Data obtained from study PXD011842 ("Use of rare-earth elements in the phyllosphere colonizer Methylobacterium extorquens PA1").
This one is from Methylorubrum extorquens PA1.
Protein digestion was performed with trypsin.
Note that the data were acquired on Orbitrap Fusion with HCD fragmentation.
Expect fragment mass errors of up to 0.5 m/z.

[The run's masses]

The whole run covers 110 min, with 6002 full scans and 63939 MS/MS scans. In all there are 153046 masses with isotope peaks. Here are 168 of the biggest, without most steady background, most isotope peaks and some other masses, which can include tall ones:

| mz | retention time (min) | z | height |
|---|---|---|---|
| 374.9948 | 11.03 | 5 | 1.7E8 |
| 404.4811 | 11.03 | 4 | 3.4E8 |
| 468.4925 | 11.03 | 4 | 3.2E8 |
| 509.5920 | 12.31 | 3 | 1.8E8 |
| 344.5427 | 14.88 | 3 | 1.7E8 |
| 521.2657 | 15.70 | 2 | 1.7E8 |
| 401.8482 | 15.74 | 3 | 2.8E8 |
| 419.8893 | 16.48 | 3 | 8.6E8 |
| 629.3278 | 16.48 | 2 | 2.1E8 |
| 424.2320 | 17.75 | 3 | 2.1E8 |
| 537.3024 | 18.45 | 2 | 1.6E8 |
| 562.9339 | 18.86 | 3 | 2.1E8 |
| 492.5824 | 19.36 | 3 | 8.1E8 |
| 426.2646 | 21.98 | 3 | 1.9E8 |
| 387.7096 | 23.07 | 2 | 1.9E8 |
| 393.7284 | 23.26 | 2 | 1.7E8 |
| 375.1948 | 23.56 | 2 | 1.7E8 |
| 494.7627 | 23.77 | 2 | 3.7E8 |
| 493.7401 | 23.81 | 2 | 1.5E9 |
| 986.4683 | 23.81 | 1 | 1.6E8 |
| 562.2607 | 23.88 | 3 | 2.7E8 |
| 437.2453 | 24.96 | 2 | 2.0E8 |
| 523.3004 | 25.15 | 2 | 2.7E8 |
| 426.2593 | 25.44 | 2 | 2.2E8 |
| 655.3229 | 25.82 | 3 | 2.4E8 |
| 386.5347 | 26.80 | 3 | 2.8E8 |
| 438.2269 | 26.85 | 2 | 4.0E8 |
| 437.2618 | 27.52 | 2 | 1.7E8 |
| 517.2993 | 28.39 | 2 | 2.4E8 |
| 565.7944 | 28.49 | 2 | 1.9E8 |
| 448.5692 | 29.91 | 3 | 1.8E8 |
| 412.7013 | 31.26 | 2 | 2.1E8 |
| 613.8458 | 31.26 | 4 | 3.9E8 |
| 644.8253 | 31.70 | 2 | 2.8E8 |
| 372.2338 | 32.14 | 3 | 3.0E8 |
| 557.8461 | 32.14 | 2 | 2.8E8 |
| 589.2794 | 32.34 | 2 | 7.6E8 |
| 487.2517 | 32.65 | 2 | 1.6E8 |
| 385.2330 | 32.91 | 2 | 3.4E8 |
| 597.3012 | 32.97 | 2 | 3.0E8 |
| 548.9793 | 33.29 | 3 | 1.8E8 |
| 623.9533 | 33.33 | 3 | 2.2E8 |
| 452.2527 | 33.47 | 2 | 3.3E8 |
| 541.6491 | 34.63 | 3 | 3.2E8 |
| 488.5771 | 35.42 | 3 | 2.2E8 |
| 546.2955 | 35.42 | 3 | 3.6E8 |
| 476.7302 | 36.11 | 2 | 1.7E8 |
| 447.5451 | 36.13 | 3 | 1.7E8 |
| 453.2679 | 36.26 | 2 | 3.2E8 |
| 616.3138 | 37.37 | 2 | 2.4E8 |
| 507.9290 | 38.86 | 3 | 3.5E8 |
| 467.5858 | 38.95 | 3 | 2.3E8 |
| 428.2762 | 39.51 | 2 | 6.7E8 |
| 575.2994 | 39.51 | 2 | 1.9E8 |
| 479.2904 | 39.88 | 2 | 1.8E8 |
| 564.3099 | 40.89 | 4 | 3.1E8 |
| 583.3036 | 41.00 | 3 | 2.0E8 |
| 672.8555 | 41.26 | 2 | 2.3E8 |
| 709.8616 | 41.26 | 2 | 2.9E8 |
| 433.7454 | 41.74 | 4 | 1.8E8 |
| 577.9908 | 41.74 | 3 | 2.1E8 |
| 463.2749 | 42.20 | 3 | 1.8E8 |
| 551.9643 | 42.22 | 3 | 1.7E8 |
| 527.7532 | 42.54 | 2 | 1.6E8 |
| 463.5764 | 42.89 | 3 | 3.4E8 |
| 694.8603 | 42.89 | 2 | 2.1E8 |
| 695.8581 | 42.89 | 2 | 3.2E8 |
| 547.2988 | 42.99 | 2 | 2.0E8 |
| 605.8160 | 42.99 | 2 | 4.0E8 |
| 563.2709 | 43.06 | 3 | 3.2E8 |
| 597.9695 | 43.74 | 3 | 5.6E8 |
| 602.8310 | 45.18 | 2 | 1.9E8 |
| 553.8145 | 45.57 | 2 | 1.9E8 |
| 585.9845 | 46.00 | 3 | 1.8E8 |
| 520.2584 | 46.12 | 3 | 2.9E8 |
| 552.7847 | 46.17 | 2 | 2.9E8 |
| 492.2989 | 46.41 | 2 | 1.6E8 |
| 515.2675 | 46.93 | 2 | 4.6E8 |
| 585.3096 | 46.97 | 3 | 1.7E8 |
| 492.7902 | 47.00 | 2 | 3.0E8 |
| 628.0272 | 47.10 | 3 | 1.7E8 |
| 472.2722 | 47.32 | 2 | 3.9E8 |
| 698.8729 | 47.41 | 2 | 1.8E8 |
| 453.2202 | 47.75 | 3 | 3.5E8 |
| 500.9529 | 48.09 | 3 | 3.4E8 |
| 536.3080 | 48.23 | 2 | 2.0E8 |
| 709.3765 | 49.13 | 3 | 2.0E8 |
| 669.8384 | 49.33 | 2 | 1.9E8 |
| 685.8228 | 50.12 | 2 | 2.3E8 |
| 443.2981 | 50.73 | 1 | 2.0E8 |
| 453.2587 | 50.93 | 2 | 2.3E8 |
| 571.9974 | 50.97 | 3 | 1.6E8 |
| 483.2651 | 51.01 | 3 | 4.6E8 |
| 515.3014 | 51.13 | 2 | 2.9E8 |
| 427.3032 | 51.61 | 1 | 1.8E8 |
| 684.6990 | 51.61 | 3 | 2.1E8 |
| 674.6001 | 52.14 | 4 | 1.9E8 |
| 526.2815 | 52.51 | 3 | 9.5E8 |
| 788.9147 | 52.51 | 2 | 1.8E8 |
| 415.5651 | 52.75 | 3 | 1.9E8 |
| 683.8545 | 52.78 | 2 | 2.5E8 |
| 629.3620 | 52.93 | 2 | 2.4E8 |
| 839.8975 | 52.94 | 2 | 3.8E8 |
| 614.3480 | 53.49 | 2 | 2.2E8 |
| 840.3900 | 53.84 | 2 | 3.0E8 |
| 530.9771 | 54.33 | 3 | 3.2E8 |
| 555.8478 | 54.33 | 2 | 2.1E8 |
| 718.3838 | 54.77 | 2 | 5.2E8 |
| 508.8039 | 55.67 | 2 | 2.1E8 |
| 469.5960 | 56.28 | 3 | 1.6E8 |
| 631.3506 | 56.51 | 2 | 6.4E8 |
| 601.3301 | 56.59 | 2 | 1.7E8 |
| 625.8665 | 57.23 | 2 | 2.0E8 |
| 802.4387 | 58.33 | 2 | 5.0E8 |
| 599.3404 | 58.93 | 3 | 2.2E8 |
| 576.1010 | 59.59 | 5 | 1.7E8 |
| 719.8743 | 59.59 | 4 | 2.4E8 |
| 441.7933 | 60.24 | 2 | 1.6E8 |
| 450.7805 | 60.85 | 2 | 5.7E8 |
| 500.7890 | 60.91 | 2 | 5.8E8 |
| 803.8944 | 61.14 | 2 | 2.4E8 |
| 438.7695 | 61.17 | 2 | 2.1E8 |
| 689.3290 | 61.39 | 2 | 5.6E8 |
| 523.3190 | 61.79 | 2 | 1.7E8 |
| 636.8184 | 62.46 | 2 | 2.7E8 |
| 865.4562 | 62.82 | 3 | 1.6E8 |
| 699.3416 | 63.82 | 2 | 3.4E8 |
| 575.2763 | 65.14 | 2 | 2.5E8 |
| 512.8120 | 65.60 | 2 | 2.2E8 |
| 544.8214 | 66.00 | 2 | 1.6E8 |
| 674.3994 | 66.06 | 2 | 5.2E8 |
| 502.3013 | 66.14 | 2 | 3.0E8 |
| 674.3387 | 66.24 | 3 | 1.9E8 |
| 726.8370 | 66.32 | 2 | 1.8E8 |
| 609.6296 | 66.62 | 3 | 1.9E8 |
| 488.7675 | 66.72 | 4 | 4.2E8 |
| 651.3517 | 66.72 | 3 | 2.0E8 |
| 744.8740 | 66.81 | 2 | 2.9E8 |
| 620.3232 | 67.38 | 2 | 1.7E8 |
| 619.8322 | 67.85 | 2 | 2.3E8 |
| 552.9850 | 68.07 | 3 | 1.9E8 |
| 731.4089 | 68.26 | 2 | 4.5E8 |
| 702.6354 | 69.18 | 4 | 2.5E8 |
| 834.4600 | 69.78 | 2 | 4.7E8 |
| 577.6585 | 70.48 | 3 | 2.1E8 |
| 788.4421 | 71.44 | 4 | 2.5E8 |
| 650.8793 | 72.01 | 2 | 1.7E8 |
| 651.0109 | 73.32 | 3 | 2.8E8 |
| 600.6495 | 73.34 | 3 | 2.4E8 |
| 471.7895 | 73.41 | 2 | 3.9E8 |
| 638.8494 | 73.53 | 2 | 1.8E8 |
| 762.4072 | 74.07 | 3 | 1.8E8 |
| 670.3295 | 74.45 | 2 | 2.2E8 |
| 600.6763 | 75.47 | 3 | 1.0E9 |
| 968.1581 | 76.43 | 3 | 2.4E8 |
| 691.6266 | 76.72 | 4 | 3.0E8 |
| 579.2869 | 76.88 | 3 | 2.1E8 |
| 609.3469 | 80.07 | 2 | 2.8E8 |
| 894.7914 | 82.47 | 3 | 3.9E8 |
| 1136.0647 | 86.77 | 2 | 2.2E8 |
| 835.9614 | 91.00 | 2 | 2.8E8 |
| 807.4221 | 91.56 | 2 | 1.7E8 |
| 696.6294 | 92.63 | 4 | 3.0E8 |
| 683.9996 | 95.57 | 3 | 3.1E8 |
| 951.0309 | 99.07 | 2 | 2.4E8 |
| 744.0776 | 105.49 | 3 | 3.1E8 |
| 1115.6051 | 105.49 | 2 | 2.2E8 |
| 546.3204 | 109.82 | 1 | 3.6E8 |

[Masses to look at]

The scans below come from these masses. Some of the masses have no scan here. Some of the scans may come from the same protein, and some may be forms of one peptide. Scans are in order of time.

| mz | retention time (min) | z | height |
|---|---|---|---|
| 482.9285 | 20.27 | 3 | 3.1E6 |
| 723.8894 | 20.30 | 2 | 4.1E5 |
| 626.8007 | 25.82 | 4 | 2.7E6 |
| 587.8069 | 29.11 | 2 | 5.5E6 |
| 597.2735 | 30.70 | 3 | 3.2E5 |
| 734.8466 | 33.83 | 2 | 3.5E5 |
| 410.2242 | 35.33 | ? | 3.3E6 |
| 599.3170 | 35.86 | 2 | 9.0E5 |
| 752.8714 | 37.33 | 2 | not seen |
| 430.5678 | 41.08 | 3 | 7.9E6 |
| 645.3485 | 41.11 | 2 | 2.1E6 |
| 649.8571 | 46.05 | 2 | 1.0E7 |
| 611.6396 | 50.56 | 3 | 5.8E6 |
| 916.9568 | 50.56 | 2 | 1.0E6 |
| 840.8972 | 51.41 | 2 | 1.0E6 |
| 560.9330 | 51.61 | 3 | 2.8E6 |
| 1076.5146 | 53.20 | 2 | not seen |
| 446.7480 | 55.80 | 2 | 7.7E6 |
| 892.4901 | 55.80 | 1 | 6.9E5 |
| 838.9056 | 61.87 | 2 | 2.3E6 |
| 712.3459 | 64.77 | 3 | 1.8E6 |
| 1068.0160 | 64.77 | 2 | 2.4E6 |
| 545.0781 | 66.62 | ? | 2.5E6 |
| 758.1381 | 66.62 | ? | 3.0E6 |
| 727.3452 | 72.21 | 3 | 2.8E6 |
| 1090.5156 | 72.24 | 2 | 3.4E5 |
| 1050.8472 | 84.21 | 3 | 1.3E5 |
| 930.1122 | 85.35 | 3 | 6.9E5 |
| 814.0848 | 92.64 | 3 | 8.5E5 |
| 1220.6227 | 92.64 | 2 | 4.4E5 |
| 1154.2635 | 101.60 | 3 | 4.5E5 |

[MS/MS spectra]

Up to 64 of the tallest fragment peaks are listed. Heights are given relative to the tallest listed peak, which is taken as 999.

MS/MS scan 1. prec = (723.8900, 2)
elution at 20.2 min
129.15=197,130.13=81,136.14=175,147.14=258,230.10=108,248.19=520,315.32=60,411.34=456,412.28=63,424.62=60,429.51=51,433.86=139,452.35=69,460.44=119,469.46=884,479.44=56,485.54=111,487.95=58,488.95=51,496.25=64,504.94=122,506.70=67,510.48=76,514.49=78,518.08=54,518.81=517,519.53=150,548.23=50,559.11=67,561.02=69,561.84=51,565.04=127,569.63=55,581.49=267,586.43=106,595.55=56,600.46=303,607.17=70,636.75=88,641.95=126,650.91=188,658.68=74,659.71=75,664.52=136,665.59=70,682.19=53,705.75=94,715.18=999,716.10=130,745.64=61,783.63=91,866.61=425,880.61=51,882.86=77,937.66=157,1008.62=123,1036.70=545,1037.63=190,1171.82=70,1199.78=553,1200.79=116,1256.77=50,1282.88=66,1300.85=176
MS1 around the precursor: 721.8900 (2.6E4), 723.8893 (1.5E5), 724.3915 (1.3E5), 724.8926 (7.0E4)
Explained peaks: 147.14 y1 +K, 248.19 y2 +T, 411.34 y3 +Y, 510.48 y4 +V, 581.49 y5 +A, 783.63 y7 +SD, 595.55 y11++, 315.32 b3 +RTG, 452.35 b4 +H, 664.52 b6 +LV, 866.61 b8 +SD, 433.86 b8++, 937.66 b9 +A, 469.46 b9++, 1036.70 b10 +V, 518.81 b10++, 1199.78 b11 +Y, 600.46 b11++, 1300.85 b12 +T, 650.91 b12++, 586.43 y11-H2O++, 1282.88 b12-H2O, 129.15 a1 or y1-H2O, 715.18 parent-H2O++, 136.14 imm Y, 412.28 y3 13C, 665.59 b6 13C, 1037.63 b10 13C, 1200.79 b11 13C
Proposed peptides:
1. RTGHLVSDAVYTK (prob. 0.99)

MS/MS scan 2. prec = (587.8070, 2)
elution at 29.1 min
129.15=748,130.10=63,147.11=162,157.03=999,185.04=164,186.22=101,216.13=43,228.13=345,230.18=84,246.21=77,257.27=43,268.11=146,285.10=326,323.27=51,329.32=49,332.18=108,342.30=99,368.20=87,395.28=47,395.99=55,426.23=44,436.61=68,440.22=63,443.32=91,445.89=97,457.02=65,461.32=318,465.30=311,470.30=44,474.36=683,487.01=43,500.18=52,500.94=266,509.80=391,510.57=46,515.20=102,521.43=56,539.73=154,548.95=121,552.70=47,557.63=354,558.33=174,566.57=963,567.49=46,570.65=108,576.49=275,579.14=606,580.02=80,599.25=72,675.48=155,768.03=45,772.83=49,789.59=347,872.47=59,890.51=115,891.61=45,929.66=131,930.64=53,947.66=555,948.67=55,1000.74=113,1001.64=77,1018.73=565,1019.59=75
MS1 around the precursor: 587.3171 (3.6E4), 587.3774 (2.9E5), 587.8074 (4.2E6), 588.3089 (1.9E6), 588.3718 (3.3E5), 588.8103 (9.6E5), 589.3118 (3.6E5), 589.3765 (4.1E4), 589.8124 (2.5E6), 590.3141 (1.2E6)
Explained peaks: 147.11 y1 +K, 789.59 y7, 395.28 y7++, 890.51 y8 +T, 445.89 y8++, 1018.73 y9 +Q, 509.80 y9++, 285.10 b2 +RQ, 872.47 y8-H2O, 500.94 y9-H2O++, 268.11 b2-NH3, 368.20 b3-H2O, 440.22 b4-NH3, 129.15 a1, 257.27 a2, 579.14 parent-H2O++, 891.61 y8 13C, 1019.59 y9 13C
Proposed peptides:
1. RQTALDDDLK (prob. 0.98)

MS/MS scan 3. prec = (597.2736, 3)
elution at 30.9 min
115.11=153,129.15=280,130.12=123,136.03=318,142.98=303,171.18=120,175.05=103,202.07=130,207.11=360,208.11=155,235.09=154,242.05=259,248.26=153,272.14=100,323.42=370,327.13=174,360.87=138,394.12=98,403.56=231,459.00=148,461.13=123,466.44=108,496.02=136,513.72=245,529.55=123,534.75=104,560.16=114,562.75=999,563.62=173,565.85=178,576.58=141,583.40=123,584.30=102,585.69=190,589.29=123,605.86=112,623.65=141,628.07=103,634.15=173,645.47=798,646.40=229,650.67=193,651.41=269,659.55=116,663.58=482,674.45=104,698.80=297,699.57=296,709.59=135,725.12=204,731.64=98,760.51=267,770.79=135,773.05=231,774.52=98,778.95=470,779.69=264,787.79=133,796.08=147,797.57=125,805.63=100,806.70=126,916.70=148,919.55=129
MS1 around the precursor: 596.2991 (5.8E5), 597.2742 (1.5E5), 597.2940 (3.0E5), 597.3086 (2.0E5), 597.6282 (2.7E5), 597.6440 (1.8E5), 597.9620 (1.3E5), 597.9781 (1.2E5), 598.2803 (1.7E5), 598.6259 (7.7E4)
Explained peaks: nothing assigned
Proposed peptides: no peptide assigned

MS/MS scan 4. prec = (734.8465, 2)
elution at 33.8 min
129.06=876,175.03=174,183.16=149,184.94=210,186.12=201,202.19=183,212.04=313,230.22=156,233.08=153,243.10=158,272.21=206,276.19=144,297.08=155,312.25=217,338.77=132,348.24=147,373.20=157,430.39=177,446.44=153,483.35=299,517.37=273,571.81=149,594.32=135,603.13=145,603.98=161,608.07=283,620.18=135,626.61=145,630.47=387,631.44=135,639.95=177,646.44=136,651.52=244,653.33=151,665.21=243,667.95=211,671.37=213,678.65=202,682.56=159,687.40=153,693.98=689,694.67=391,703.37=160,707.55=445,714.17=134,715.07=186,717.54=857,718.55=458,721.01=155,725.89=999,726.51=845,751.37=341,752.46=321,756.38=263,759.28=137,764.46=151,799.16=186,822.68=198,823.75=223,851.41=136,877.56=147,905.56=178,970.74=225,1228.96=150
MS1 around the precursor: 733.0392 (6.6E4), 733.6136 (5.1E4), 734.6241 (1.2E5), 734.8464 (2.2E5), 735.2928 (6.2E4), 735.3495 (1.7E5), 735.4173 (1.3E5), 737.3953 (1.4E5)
Explained peaks: 175.03 y1 +R, 272.21 y2 +P, 430.39 y4 +AS, 517.37 y5 +S, 751.37 y7 +SM(ox), 230.22 b2 +QT, 646.44 y6-H2O, 212.04 b2-H2O, 312.25 b3-NH3, 483.35 b5-NH3, 630.47 b6-NH3, 202.19 a2, 725.89 parent-H2O++, 631.44 b6-NH3 13C
Proposed peptides:
1. QTVGNFASM(ox)SASPR (prob. 0.99)

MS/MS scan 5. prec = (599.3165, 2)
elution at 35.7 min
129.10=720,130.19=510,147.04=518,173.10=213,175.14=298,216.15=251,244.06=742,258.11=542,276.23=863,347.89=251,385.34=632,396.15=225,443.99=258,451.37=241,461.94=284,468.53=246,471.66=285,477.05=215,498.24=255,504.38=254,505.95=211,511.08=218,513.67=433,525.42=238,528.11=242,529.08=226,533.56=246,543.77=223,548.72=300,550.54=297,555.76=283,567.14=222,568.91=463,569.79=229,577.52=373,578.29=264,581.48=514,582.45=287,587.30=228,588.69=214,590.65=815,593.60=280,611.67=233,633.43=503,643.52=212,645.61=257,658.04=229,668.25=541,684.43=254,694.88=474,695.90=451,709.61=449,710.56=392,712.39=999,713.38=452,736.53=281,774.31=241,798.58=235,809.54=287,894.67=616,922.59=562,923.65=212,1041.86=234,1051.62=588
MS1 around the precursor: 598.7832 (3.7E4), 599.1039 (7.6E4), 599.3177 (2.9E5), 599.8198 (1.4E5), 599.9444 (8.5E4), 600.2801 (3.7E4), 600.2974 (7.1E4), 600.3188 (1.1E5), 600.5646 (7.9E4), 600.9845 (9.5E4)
Explained peaks: 147.04 y1 +K, 276.23 y2 +E, 587.30 y5 +TPL, 244.06 b2 +RS, 712.39 b6, 809.54 b7 +P, 922.59 b8 +L, 461.94 b8++, 1051.62 b9 +E, 216.15 a2, 129.10 a1 or y1-H2O, 590.65 parent-H2O++, 713.38 b6 13C, 923.65 b8 13C
Proposed peptides:
1. RSGYFTPLEK (prob. 0.99)

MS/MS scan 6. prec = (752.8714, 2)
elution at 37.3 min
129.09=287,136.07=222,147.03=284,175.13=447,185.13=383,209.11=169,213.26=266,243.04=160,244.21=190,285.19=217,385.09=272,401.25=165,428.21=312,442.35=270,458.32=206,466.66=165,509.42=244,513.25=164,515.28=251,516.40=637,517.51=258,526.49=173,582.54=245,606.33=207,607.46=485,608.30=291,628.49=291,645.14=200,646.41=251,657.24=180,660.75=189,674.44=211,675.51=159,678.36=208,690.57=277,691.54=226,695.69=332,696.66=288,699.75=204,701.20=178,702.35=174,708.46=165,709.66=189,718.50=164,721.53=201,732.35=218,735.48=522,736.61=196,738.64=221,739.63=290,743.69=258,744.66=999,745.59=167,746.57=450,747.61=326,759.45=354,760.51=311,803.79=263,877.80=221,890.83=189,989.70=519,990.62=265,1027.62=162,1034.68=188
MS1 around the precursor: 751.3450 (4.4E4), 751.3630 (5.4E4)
Explained peaks: 175.13 y1 +R, 516.40 y5, 759.45 y7 +QD, 401.25 b3 +RLM, 746.57 b6 +VMD, 989.70 b8 +QD, 442.35 y4-NH3, 129.09 a1, 517.51 y5 13C, 990.62 b8 13C
Proposed peptides:
1. RLMVMDQDGANVR (prob. 0.90)

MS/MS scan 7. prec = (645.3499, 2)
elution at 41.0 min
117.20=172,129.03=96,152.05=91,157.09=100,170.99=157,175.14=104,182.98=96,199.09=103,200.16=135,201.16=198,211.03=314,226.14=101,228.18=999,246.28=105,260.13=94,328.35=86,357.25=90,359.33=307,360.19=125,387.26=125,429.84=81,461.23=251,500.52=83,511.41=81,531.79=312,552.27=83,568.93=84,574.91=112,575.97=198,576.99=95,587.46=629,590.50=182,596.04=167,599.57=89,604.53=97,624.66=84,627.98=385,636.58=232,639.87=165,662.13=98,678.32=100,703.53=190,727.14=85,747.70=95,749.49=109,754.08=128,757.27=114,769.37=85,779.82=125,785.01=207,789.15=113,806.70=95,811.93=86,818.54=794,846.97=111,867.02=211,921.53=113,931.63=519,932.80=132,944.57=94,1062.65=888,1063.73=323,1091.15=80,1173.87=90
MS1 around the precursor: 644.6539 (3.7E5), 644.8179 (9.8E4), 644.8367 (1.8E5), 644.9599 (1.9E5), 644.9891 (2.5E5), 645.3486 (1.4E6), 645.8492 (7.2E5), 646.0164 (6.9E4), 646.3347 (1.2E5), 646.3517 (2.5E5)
Explained peaks: 175.14 y1 +R, 590.50 y5, 703.53 y6 +L, 818.54 y7 +D, 931.63 y8 +I, 1062.65 y9 +M, 531.79 y9++, 596.04 y10++ +Q, 228.18 b2 +VQ, 359.33 b3 +M, 587.46 b5 +ID, 200.16 a2, 636.58 parent-H2O++, 932.80 y8 13C, 1063.73 y9 13C
Proposed peptides:
1. VQMIDLETGKR (prob. 0.99)

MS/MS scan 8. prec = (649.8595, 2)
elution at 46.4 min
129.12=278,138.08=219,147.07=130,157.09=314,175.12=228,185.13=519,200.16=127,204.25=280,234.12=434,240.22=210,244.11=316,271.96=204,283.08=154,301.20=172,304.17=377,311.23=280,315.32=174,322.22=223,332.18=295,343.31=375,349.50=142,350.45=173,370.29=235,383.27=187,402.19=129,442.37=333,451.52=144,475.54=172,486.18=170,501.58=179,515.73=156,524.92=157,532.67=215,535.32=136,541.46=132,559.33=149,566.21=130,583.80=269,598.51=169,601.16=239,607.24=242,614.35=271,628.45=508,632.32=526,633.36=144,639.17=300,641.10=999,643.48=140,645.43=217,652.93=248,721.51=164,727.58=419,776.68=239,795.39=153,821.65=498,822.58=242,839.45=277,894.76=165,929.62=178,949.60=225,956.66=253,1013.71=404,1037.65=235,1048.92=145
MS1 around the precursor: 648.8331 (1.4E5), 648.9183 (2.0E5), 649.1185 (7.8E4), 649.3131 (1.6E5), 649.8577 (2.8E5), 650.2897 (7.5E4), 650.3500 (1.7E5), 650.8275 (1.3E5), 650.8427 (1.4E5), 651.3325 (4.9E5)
Explained peaks: 175.12 y1 +R, 442.37 y4 +VAP, 541.46 y5 +V, 628.45 y6 +S, 727.58 y7 +V, 956.66 y10 +GGD, 1013.71 y11 +G, 185.13 b2 +AL, 839.45 b10-H2O, 315.32 a4, 643.48 a8, 157.09 a2 or y1-H2O, 343.31 y3 or b4, 641.10 parent-H2O++
Proposed peptides:
1. ALTGGGDVSVVAPR (prob. 0.99)

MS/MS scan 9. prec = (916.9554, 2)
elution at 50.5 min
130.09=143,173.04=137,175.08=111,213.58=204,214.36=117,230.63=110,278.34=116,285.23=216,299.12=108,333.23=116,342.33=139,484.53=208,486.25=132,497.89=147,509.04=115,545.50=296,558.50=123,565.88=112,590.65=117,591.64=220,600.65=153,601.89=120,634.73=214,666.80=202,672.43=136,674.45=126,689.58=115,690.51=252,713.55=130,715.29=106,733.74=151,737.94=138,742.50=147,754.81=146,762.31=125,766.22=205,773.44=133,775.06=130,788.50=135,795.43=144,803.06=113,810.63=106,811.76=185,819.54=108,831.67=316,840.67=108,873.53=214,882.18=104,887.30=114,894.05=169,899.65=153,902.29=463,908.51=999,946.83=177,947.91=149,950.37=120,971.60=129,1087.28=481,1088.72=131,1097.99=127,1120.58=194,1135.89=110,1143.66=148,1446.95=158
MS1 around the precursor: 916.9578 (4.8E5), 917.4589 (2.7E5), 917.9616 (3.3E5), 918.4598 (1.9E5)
Explained peaks: 175.08 y1 +R, 545.50 y4 +WSP, 713.55 y6 +PA, 1143.66 y11, 690.51 b6, 1120.58 b11, 342.33 y3-NH3, 486.25 b4-H2O, 672.43 b6-H2O
Proposed peptides:
1. RLSFGEGSASQPAWSPR (prob. 0.90)

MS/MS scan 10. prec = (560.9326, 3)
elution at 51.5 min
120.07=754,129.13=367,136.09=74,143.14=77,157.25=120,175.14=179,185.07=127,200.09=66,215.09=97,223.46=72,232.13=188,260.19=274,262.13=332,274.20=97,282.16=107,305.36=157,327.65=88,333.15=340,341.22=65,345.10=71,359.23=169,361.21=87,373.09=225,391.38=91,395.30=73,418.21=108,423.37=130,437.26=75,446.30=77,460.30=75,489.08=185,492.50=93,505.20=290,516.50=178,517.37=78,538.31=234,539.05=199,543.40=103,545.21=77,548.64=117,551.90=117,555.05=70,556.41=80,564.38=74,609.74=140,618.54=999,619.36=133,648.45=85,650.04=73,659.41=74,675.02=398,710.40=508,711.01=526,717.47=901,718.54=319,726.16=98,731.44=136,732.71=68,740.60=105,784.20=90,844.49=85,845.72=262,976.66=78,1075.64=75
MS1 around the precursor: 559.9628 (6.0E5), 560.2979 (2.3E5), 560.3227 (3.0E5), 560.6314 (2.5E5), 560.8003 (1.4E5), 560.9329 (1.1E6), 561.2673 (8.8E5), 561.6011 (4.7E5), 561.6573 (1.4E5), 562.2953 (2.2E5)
Explained peaks: 175.14 y1 +R, 361.21 y3 +GE, 505.20 y5 +GS, 717.47 y7 +PD, 423.37 y8++ +K, 976.66 y9 +M, 489.08 y9++, 1075.64 y10 +V, 538.31 y10++, 618.54 y11++ +C(cam), 675.02 y12++ +I, 710.40 y13++ +A, 784.20 y14++ +F, 262.13 b3 +GGF, 333.15 b4 +A, 446.30 b5 +I, 418.21 a5, 359.23 y7++ or y10+++, 555.05 parent-H2O+++, 120.07 imm F, 718.54 y7 13C
Proposed peptides:
1. GGFAIC(cam)VMKPDGSGER (prob. 0.98)

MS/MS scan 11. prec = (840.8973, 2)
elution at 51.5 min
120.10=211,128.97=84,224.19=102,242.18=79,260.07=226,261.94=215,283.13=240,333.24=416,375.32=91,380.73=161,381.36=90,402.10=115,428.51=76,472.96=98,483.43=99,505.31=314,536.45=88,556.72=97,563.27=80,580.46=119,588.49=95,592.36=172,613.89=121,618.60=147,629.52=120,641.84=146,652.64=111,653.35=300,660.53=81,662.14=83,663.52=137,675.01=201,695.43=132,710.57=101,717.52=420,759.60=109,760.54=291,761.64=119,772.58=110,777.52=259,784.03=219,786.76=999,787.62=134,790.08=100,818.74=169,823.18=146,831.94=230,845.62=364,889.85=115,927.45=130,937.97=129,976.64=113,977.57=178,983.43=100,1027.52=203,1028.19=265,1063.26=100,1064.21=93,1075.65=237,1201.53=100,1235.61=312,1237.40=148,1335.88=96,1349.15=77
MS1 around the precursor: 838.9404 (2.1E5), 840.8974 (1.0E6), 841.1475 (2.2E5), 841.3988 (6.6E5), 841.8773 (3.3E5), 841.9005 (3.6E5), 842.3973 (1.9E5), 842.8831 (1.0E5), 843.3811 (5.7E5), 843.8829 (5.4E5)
The same neutral mass as scan 10, in a different charge state and at about the same time. The peaks in common include that scan's y5, y7, y9, y10, y11++, y12++, y13++ and y14++.
Explained peaks: 505.31 y5, 717.52 y7 +PD, 845.62 y8 +K, 976.64 y9 +M, 1075.65 y10 +V, 1235.61 y11 +C(cam), 618.60 y11++, 675.01 y12++ +I, 710.57 y13++ +A, 784.03 y14++ +F, 333.24 b4, 428.51 b5-H2O, 831.94 parent-H2O++, 120.10 imm F
Proposed peptides:
1. GGFAIC(cam)VMKPDGSGER (prob. 0.99)

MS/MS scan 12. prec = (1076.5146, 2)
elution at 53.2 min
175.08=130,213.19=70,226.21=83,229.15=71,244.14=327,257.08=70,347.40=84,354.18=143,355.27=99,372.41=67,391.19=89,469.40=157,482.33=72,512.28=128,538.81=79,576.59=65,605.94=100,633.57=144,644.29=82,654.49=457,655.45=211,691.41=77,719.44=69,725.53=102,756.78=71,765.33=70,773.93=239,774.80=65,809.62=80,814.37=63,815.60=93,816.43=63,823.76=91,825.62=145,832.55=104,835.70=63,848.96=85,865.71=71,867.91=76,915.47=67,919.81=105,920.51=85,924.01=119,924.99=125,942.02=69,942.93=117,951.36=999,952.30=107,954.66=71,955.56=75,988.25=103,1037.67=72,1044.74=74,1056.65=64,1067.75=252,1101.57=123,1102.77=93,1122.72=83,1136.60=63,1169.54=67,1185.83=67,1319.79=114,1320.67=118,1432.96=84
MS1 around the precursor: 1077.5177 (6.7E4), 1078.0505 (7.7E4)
Explained peaks: 244.14 y2 +PK, 372.41 y3 +Q, 654.49 y6 +PGQ, 725.53 y7 +A, 954.66 y9 +TQ, 1101.57 y10 +M(ox), 1319.79 y12 +AF, 1432.96 y13 +I, 951.36 y18++, 719.44 b7, 832.55 b8 +I, 226.21 y2-H2O, 482.33 y4-H2O, 835.70 y8-H2O, 814.37 b8-H2O, 815.60 b8-NH3, 691.41 a7, 655.45 y6 13C, 816.43 b8-NH3 13C, 1102.77 y10 13C, 1320.67 y12 13C
Proposed peptides:
1. YSPAGQDIAFM(ox)TQAPGQQPK with an M+1 precursor (prob. 0.99)

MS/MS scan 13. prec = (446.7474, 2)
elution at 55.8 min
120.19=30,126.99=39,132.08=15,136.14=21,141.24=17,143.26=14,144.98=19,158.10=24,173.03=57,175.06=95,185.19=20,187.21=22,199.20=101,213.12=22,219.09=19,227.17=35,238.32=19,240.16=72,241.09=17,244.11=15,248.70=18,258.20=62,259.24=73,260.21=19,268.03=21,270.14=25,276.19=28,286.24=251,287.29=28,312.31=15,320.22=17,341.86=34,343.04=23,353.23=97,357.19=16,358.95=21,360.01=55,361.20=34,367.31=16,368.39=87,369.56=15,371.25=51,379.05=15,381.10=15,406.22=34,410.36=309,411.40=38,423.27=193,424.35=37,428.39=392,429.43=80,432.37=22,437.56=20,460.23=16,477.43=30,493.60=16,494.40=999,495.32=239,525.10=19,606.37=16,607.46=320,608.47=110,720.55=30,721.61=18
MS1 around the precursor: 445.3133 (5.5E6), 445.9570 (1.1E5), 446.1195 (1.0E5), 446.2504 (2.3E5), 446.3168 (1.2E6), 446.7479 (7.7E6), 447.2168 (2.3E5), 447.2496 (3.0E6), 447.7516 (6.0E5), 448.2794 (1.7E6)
Explained peaks: 175.06 y1 +R, 276.19 y2 +T, 423.27 y3 +F, 494.40 y4 +A, 607.46 y5 +I, 720.55 y6 +L, 173.03 b2 +GD, 286.24 b3 +L, 158.10 y1-NH3, 259.24 y2-NH3, 406.22 y3-NH3, 371.25 a4, 120.19 imm F, 424.35 y3 13C, 495.32 y4 13C, 608.47 y5 13C, 721.61 y6 13C
Proposed peptides:
1. GDLIAFTR (prob. 0.99)

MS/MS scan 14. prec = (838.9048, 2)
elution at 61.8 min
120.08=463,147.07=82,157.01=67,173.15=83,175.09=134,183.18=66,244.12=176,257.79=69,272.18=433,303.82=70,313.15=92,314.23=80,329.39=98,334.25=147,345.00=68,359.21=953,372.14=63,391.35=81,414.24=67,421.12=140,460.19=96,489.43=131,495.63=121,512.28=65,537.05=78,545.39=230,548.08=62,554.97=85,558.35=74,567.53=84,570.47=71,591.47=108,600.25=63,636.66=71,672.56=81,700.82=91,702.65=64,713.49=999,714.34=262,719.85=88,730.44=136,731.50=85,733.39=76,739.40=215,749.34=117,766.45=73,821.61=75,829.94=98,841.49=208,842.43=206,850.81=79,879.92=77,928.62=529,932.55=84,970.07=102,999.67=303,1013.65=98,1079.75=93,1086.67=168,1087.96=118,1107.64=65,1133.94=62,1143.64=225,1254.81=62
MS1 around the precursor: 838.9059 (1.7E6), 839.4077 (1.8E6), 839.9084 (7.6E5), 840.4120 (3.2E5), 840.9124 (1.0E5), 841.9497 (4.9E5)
Relative to scan 9, this peptide measures about 156.10 Da lighter. Shared peaks include that scan's y1, y4, y6 and y11.
Explained peaks: 175.09 y1 +R, 272.18 y2 +P, 359.21 y3 +S, 545.39 y4 +W, 713.49 y6 +PA, 841.49 y7 +Q, 928.62 y8 +S, 999.67 y9 +A, 1086.67 y10 +S, 1143.64 y11 +G, 591.47 b6, 749.34 b8 +SA, 1254.81 y12-H2O, 183.18 b2-H2O, 173.15 a2, 829.94 parent-H2O++, 120.08 imm F, 714.34 y6 13C
Proposed peptides:
1. LSFGEGSASQPAWSPR (prob. 0.99)

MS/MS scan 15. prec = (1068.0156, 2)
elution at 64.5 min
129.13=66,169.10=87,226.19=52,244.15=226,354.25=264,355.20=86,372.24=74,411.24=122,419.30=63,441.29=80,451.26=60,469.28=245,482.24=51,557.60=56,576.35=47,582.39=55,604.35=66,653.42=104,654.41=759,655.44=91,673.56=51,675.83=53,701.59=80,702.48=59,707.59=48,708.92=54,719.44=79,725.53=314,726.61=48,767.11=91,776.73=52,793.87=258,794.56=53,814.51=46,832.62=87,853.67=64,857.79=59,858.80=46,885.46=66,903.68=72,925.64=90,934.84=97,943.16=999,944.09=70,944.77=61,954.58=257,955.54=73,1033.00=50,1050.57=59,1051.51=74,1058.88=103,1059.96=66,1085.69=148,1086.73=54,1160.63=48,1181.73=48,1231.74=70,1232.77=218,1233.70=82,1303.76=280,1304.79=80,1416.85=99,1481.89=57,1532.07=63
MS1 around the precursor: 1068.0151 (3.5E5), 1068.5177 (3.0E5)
Explained peaks: 244.15 y2 +PK, 372.24 y3 +Q, 557.60 y5 +GQ, 654.41 y6 +P, 725.53 y7 +A, 853.67 y8 +Q, 954.58 y9 +T, 1085.69 y10 +M, 1232.77 y11 +F, 1303.76 y12 +A, 1416.85 y13 +I, 708.92 y13++, 943.16 y18++, 419.30 b4, 604.35 b6 +GQ, 719.44 b7 +D, 832.62 b8 +I, 1050.57 b10 +AF, 1181.73 b11 +M, 1481.89 b14 +TQA, 129.13 y1-H2O, 226.19 y2-H2O, 354.25 y3-H2O, 707.59 y7-H2O, 814.51 b8-H2O, 576.35 a6, 1058.88 parent-H2O++, 355.20 y3-H2O 13C, 655.44 y6 13C, 726.61 y7 13C, 955.54 y9 13C, 1086.73 y10 13C, 1233.70 y11 13C, 1304.79 y12 13C
Proposed peptides:
1. YSPAGQDIAFMTQAPGQQPK (prob. 0.99)

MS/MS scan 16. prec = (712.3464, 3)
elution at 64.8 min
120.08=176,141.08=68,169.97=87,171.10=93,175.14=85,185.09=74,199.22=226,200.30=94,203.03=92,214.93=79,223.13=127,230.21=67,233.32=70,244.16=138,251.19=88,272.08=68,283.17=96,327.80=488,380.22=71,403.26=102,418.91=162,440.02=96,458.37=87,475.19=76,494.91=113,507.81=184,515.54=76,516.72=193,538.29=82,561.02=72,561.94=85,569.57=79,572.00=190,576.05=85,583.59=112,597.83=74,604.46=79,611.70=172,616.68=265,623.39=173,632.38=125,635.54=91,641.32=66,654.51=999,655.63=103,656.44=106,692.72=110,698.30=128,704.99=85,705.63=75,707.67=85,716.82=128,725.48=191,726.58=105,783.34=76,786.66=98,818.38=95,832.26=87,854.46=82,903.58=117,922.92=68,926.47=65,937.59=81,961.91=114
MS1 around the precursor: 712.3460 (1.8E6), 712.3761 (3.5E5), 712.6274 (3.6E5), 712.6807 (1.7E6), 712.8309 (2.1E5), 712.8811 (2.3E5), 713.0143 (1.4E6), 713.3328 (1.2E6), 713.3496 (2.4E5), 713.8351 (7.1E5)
The same neutral mass as scan 15, in a different charge state and at about the same time. Shared peaks include scan 15's b6, y2, y6 and y7.
Explained peaks: 244.16 y2 +PK, 654.51 y6, 327.80 y6++, 725.48 y7 +A, 251.19 b2 +YS, 604.46 b6, 903.58 b9 +DIA, 818.38 b16++, 458.37 b5-H2O, 223.13 a2, 937.59 y9-NH3 or b18-H2O++, 120.08 imm F, 655.63 y6 13C, 726.58 y7 13C
Proposed peptides:
1. YSPAGQDIAFMTQAPGQQPK (prob. 0.90)

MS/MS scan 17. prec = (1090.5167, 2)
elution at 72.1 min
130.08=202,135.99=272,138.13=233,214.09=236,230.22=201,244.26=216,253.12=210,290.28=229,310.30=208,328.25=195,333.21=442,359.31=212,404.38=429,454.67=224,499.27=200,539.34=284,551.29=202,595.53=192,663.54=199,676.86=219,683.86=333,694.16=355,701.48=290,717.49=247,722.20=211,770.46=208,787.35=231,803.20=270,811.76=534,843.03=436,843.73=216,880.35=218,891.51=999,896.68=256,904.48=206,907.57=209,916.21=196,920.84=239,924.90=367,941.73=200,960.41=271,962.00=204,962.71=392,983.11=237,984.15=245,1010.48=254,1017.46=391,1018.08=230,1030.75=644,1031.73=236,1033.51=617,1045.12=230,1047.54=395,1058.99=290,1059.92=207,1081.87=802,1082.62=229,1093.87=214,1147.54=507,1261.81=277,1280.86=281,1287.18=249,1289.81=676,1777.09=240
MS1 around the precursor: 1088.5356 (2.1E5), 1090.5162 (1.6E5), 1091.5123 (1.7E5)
Explained peaks: 404.38 y3 +AWK, 891.51 y7, 962.71 y8 +A, 1033.51 y9 +A, 984.15 y17++, 214.09 b2 +GR, 701.48 b6, 1147.54 b10, 1289.81 b12 +AA, 694.16 b13++ +P, 1777.09 b16 +NFE, 924.90 b17++ +A, 1017.46 b18++ +W, 130.08 y1-NH3, 663.54 y5-NH3, 770.46 a7, 333.21 y2 or a3, 1081.87 parent-H2O++
Proposed peptides:
1. GRFPENPSFDAAPNFEAWK (prob. 0.99)

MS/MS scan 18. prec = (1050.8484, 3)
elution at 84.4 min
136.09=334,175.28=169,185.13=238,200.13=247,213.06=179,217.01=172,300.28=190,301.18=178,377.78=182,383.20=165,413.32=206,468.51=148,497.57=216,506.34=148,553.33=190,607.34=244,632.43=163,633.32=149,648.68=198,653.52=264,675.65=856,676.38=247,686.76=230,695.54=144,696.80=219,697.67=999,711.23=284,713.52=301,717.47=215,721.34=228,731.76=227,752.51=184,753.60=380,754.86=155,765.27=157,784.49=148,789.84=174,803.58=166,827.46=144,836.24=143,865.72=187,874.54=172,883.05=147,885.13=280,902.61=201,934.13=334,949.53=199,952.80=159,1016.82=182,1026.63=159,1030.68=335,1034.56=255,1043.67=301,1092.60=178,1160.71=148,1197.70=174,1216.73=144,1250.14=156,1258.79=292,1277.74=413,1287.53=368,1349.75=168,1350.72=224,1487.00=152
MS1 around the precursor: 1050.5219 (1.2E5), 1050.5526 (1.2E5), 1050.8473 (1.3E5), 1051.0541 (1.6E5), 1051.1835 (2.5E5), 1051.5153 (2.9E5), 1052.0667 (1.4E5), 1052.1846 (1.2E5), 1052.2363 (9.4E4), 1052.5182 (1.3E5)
Explained peaks: 175.28 y1 +R, 506.34 y4 +ESD, 653.52 y5 +F, 752.51 y6 +V, 865.72 y7 +I, 1349.75 y12, 675.65 y12++, 711.23 y13++ +A, 836.24 y15++ +SY, 1092.60 y20++, 200.13 b2 +AQ, 784.49 b16++, 497.57 b5 or y8++, 136.09 imm Y
Proposed peptides:
1. AQTPVTQGLAIDTSPSYAPDGSQIVFESDR (prob. 0.90)

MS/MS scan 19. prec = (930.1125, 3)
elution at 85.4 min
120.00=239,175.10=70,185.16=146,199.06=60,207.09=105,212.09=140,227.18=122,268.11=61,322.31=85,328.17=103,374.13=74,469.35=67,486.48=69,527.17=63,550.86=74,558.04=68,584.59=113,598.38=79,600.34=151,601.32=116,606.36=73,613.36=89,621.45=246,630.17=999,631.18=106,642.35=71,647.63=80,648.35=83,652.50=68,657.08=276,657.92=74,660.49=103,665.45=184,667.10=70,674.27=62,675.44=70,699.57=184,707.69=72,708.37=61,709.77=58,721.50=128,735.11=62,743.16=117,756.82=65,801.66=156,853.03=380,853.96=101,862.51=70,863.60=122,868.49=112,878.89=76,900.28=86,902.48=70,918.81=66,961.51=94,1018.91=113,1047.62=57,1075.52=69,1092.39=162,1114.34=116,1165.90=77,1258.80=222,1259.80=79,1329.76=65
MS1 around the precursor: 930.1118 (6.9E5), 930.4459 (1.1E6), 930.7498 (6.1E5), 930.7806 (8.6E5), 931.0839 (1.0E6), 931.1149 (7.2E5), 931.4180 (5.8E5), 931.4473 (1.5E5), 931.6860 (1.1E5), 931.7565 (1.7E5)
Explained peaks: 175.10 y1 +R, 322.31 y2 +F, 469.35 y3 +F, 600.34 y4 +M, 699.57 y5 +V, 862.51 y6 +Y, 1047.62 y8 +GQ, 1258.80 y10 +PN, 630.17 y10++, 1329.76 y11 +A, 665.45 y11++, 647.63 b6, 558.04 b10++, 606.36 b11++ +P, 657.08 b12++ +T, 900.28 b17++, 721.50 b13-H2O++, 185.16 a2, 120.00 imm F, 1259.80 y10 13C
Proposed peptides:
1. VLTEGFHNESPTFAPNGQYVMFFR (prob. 0.99)

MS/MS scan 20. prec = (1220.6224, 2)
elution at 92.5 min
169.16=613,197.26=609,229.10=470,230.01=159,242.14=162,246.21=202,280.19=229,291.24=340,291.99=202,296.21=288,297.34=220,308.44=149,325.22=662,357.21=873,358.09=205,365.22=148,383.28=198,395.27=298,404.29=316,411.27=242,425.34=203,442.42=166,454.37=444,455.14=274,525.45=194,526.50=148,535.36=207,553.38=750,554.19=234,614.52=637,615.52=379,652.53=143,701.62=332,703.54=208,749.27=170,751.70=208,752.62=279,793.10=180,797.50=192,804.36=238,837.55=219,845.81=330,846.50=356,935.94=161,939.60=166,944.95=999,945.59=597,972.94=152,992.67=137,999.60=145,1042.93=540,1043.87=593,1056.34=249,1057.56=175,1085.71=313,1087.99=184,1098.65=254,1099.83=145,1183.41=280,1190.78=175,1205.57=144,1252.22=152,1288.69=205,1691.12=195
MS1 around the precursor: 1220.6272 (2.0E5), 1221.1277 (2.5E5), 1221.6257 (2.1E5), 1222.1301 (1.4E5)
Explained peaks: 291.24 y3 +SGK, 404.29 y4 +L, 614.52 y6 +PL, 701.62 y7 +S, 1085.71 y10 +PTW, 845.81 y16++, 944.95 y18++ +PT, 1042.93 y20++ +PV, 229.10 b2 +VE, 357.21 b3 +Q, 454.37 b4 +P, 553.38 b5 +V, 535.36 b5-H2O, 525.45 a5, 358.09 b3 13C, 554.19 b5 13C
Proposed peptides:
1. VEQPVPTPSFASDPTWSPLLSGK (prob. 0.99)

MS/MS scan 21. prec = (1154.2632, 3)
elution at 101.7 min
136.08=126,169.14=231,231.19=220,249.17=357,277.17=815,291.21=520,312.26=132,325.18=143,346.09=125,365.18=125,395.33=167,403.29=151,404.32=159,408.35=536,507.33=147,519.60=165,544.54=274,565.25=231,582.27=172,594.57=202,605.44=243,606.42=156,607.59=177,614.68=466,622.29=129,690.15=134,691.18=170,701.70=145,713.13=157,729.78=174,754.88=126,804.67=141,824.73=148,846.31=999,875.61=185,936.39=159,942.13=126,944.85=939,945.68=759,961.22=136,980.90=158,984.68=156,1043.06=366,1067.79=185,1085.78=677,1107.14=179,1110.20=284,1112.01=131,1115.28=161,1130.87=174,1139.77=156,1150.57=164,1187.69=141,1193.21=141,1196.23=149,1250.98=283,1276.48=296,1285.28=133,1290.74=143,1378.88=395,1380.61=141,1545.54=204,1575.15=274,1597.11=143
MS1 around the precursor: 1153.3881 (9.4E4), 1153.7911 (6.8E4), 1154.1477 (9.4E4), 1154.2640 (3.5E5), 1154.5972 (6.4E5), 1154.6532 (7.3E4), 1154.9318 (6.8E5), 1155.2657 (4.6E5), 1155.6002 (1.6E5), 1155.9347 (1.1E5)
Compared with scan 20, this peptide measures about 1020.54 Da heavier. Recurring here: scan 20's y3, y4, y6, y7, y10 and y18++.
Explained peaks: 291.21 y3 +SGK, 404.32 y4 +L, 614.68 y6 +PL, 701.70 y7 +S, 1085.78 y10 +PTW, 944.85 y18++, 277.17 b2 +LY, 408.35 b3 +M, 507.33 b4 +V, 622.29 b5 +D, 1380.61 b25++, 1067.79 y10-H2O, 875.61 b8-H2O, 249.17 a2, 136.08 imm Y
Proposed peptides:
1. LYMVDITGKVEQPVPTPSFASDPTWSPLLSGK (prob. 0.90)

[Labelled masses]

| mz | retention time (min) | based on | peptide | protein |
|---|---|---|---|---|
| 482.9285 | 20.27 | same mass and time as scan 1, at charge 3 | RTGHLVSDAVYTK | tolB |
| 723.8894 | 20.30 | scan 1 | RTGHLVSDAVYTK | tolB |
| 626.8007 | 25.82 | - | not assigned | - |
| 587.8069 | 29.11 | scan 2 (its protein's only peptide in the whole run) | RQTALDDDLK | site-specific DNA-methyltransferase (adenine-specific) (B7L3F2) (rests on one peptide) |
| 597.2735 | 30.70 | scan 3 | not assigned | - |
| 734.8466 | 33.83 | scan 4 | QTVGNFASM(ox)SASPR | tolB |
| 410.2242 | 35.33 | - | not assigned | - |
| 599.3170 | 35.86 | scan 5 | RSGYFTPLEK | tolB |
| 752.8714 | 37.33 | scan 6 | RLMVMDQDGANVR | tolB |
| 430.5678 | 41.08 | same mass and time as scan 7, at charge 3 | VQMIDLETGKR | tolB |
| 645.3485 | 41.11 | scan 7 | VQMIDLETGKR | tolB |
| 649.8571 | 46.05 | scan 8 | ALTGGGDVSVVAPR | tolB |
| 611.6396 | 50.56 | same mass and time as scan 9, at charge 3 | RLSFGEGSASQPAWSPR | tolB |
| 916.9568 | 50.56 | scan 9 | RLSFGEGSASQPAWSPR | tolB |
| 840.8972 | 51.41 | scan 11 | GGFAIC(cam)VMKPDGSGER | tolB |
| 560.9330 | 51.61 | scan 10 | GGFAIC(cam)VMKPDGSGER | tolB |
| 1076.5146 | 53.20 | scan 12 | YSPAGQDIAFM(ox)TQAPGQQPK with an M+1 precursor | tolB |
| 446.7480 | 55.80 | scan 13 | GDLIAFTR | tolB |
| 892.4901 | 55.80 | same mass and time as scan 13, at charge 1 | GDLIAFTR | tolB |
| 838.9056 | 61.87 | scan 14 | LSFGEGSASQPAWSPR | tolB |
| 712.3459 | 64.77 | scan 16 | YSPAGQDIAFMTQAPGQQPK | tolB |
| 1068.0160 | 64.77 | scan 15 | YSPAGQDIAFMTQAPGQQPK | tolB |
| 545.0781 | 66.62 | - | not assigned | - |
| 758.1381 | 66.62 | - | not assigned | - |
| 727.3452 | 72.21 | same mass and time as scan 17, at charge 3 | GRFPENPSFDAAPNFEAWK | tolB |
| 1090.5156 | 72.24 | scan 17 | GRFPENPSFDAAPNFEAWK | tolB |
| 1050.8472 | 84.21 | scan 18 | AQTPVTQGLAIDTSPSYAPDGSQIVFESDR | tolB |
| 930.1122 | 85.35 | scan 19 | VLTEGFHNESPTFAPNGQYVMFFR | tolB |
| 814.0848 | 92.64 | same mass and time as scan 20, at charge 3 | VEQPVPTPSFASDPTWSPLLSGK | tolB |
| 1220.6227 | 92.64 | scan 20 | VEQPVPTPSFASDPTWSPLLSGK | tolB |
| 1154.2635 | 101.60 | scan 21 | LYMVDITGKVEQPVPTPSFASDPTWSPLLSGK | tolB |

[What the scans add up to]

- Scans 1, 4, 5, 6, 7, 8, 9, 10, 11, 12, 13, 14, 15, 16, 17, 18, 19, 20 and 21: 16 peptides of Tol-Pal system protein TolB (tolB, A0AAX3WHL1, Methylorubrum extorquens). These scans cover residues 75-103, 152-164, 191-262, 291-320, 338-362, 366-405 and 415-446 of its 446 residues.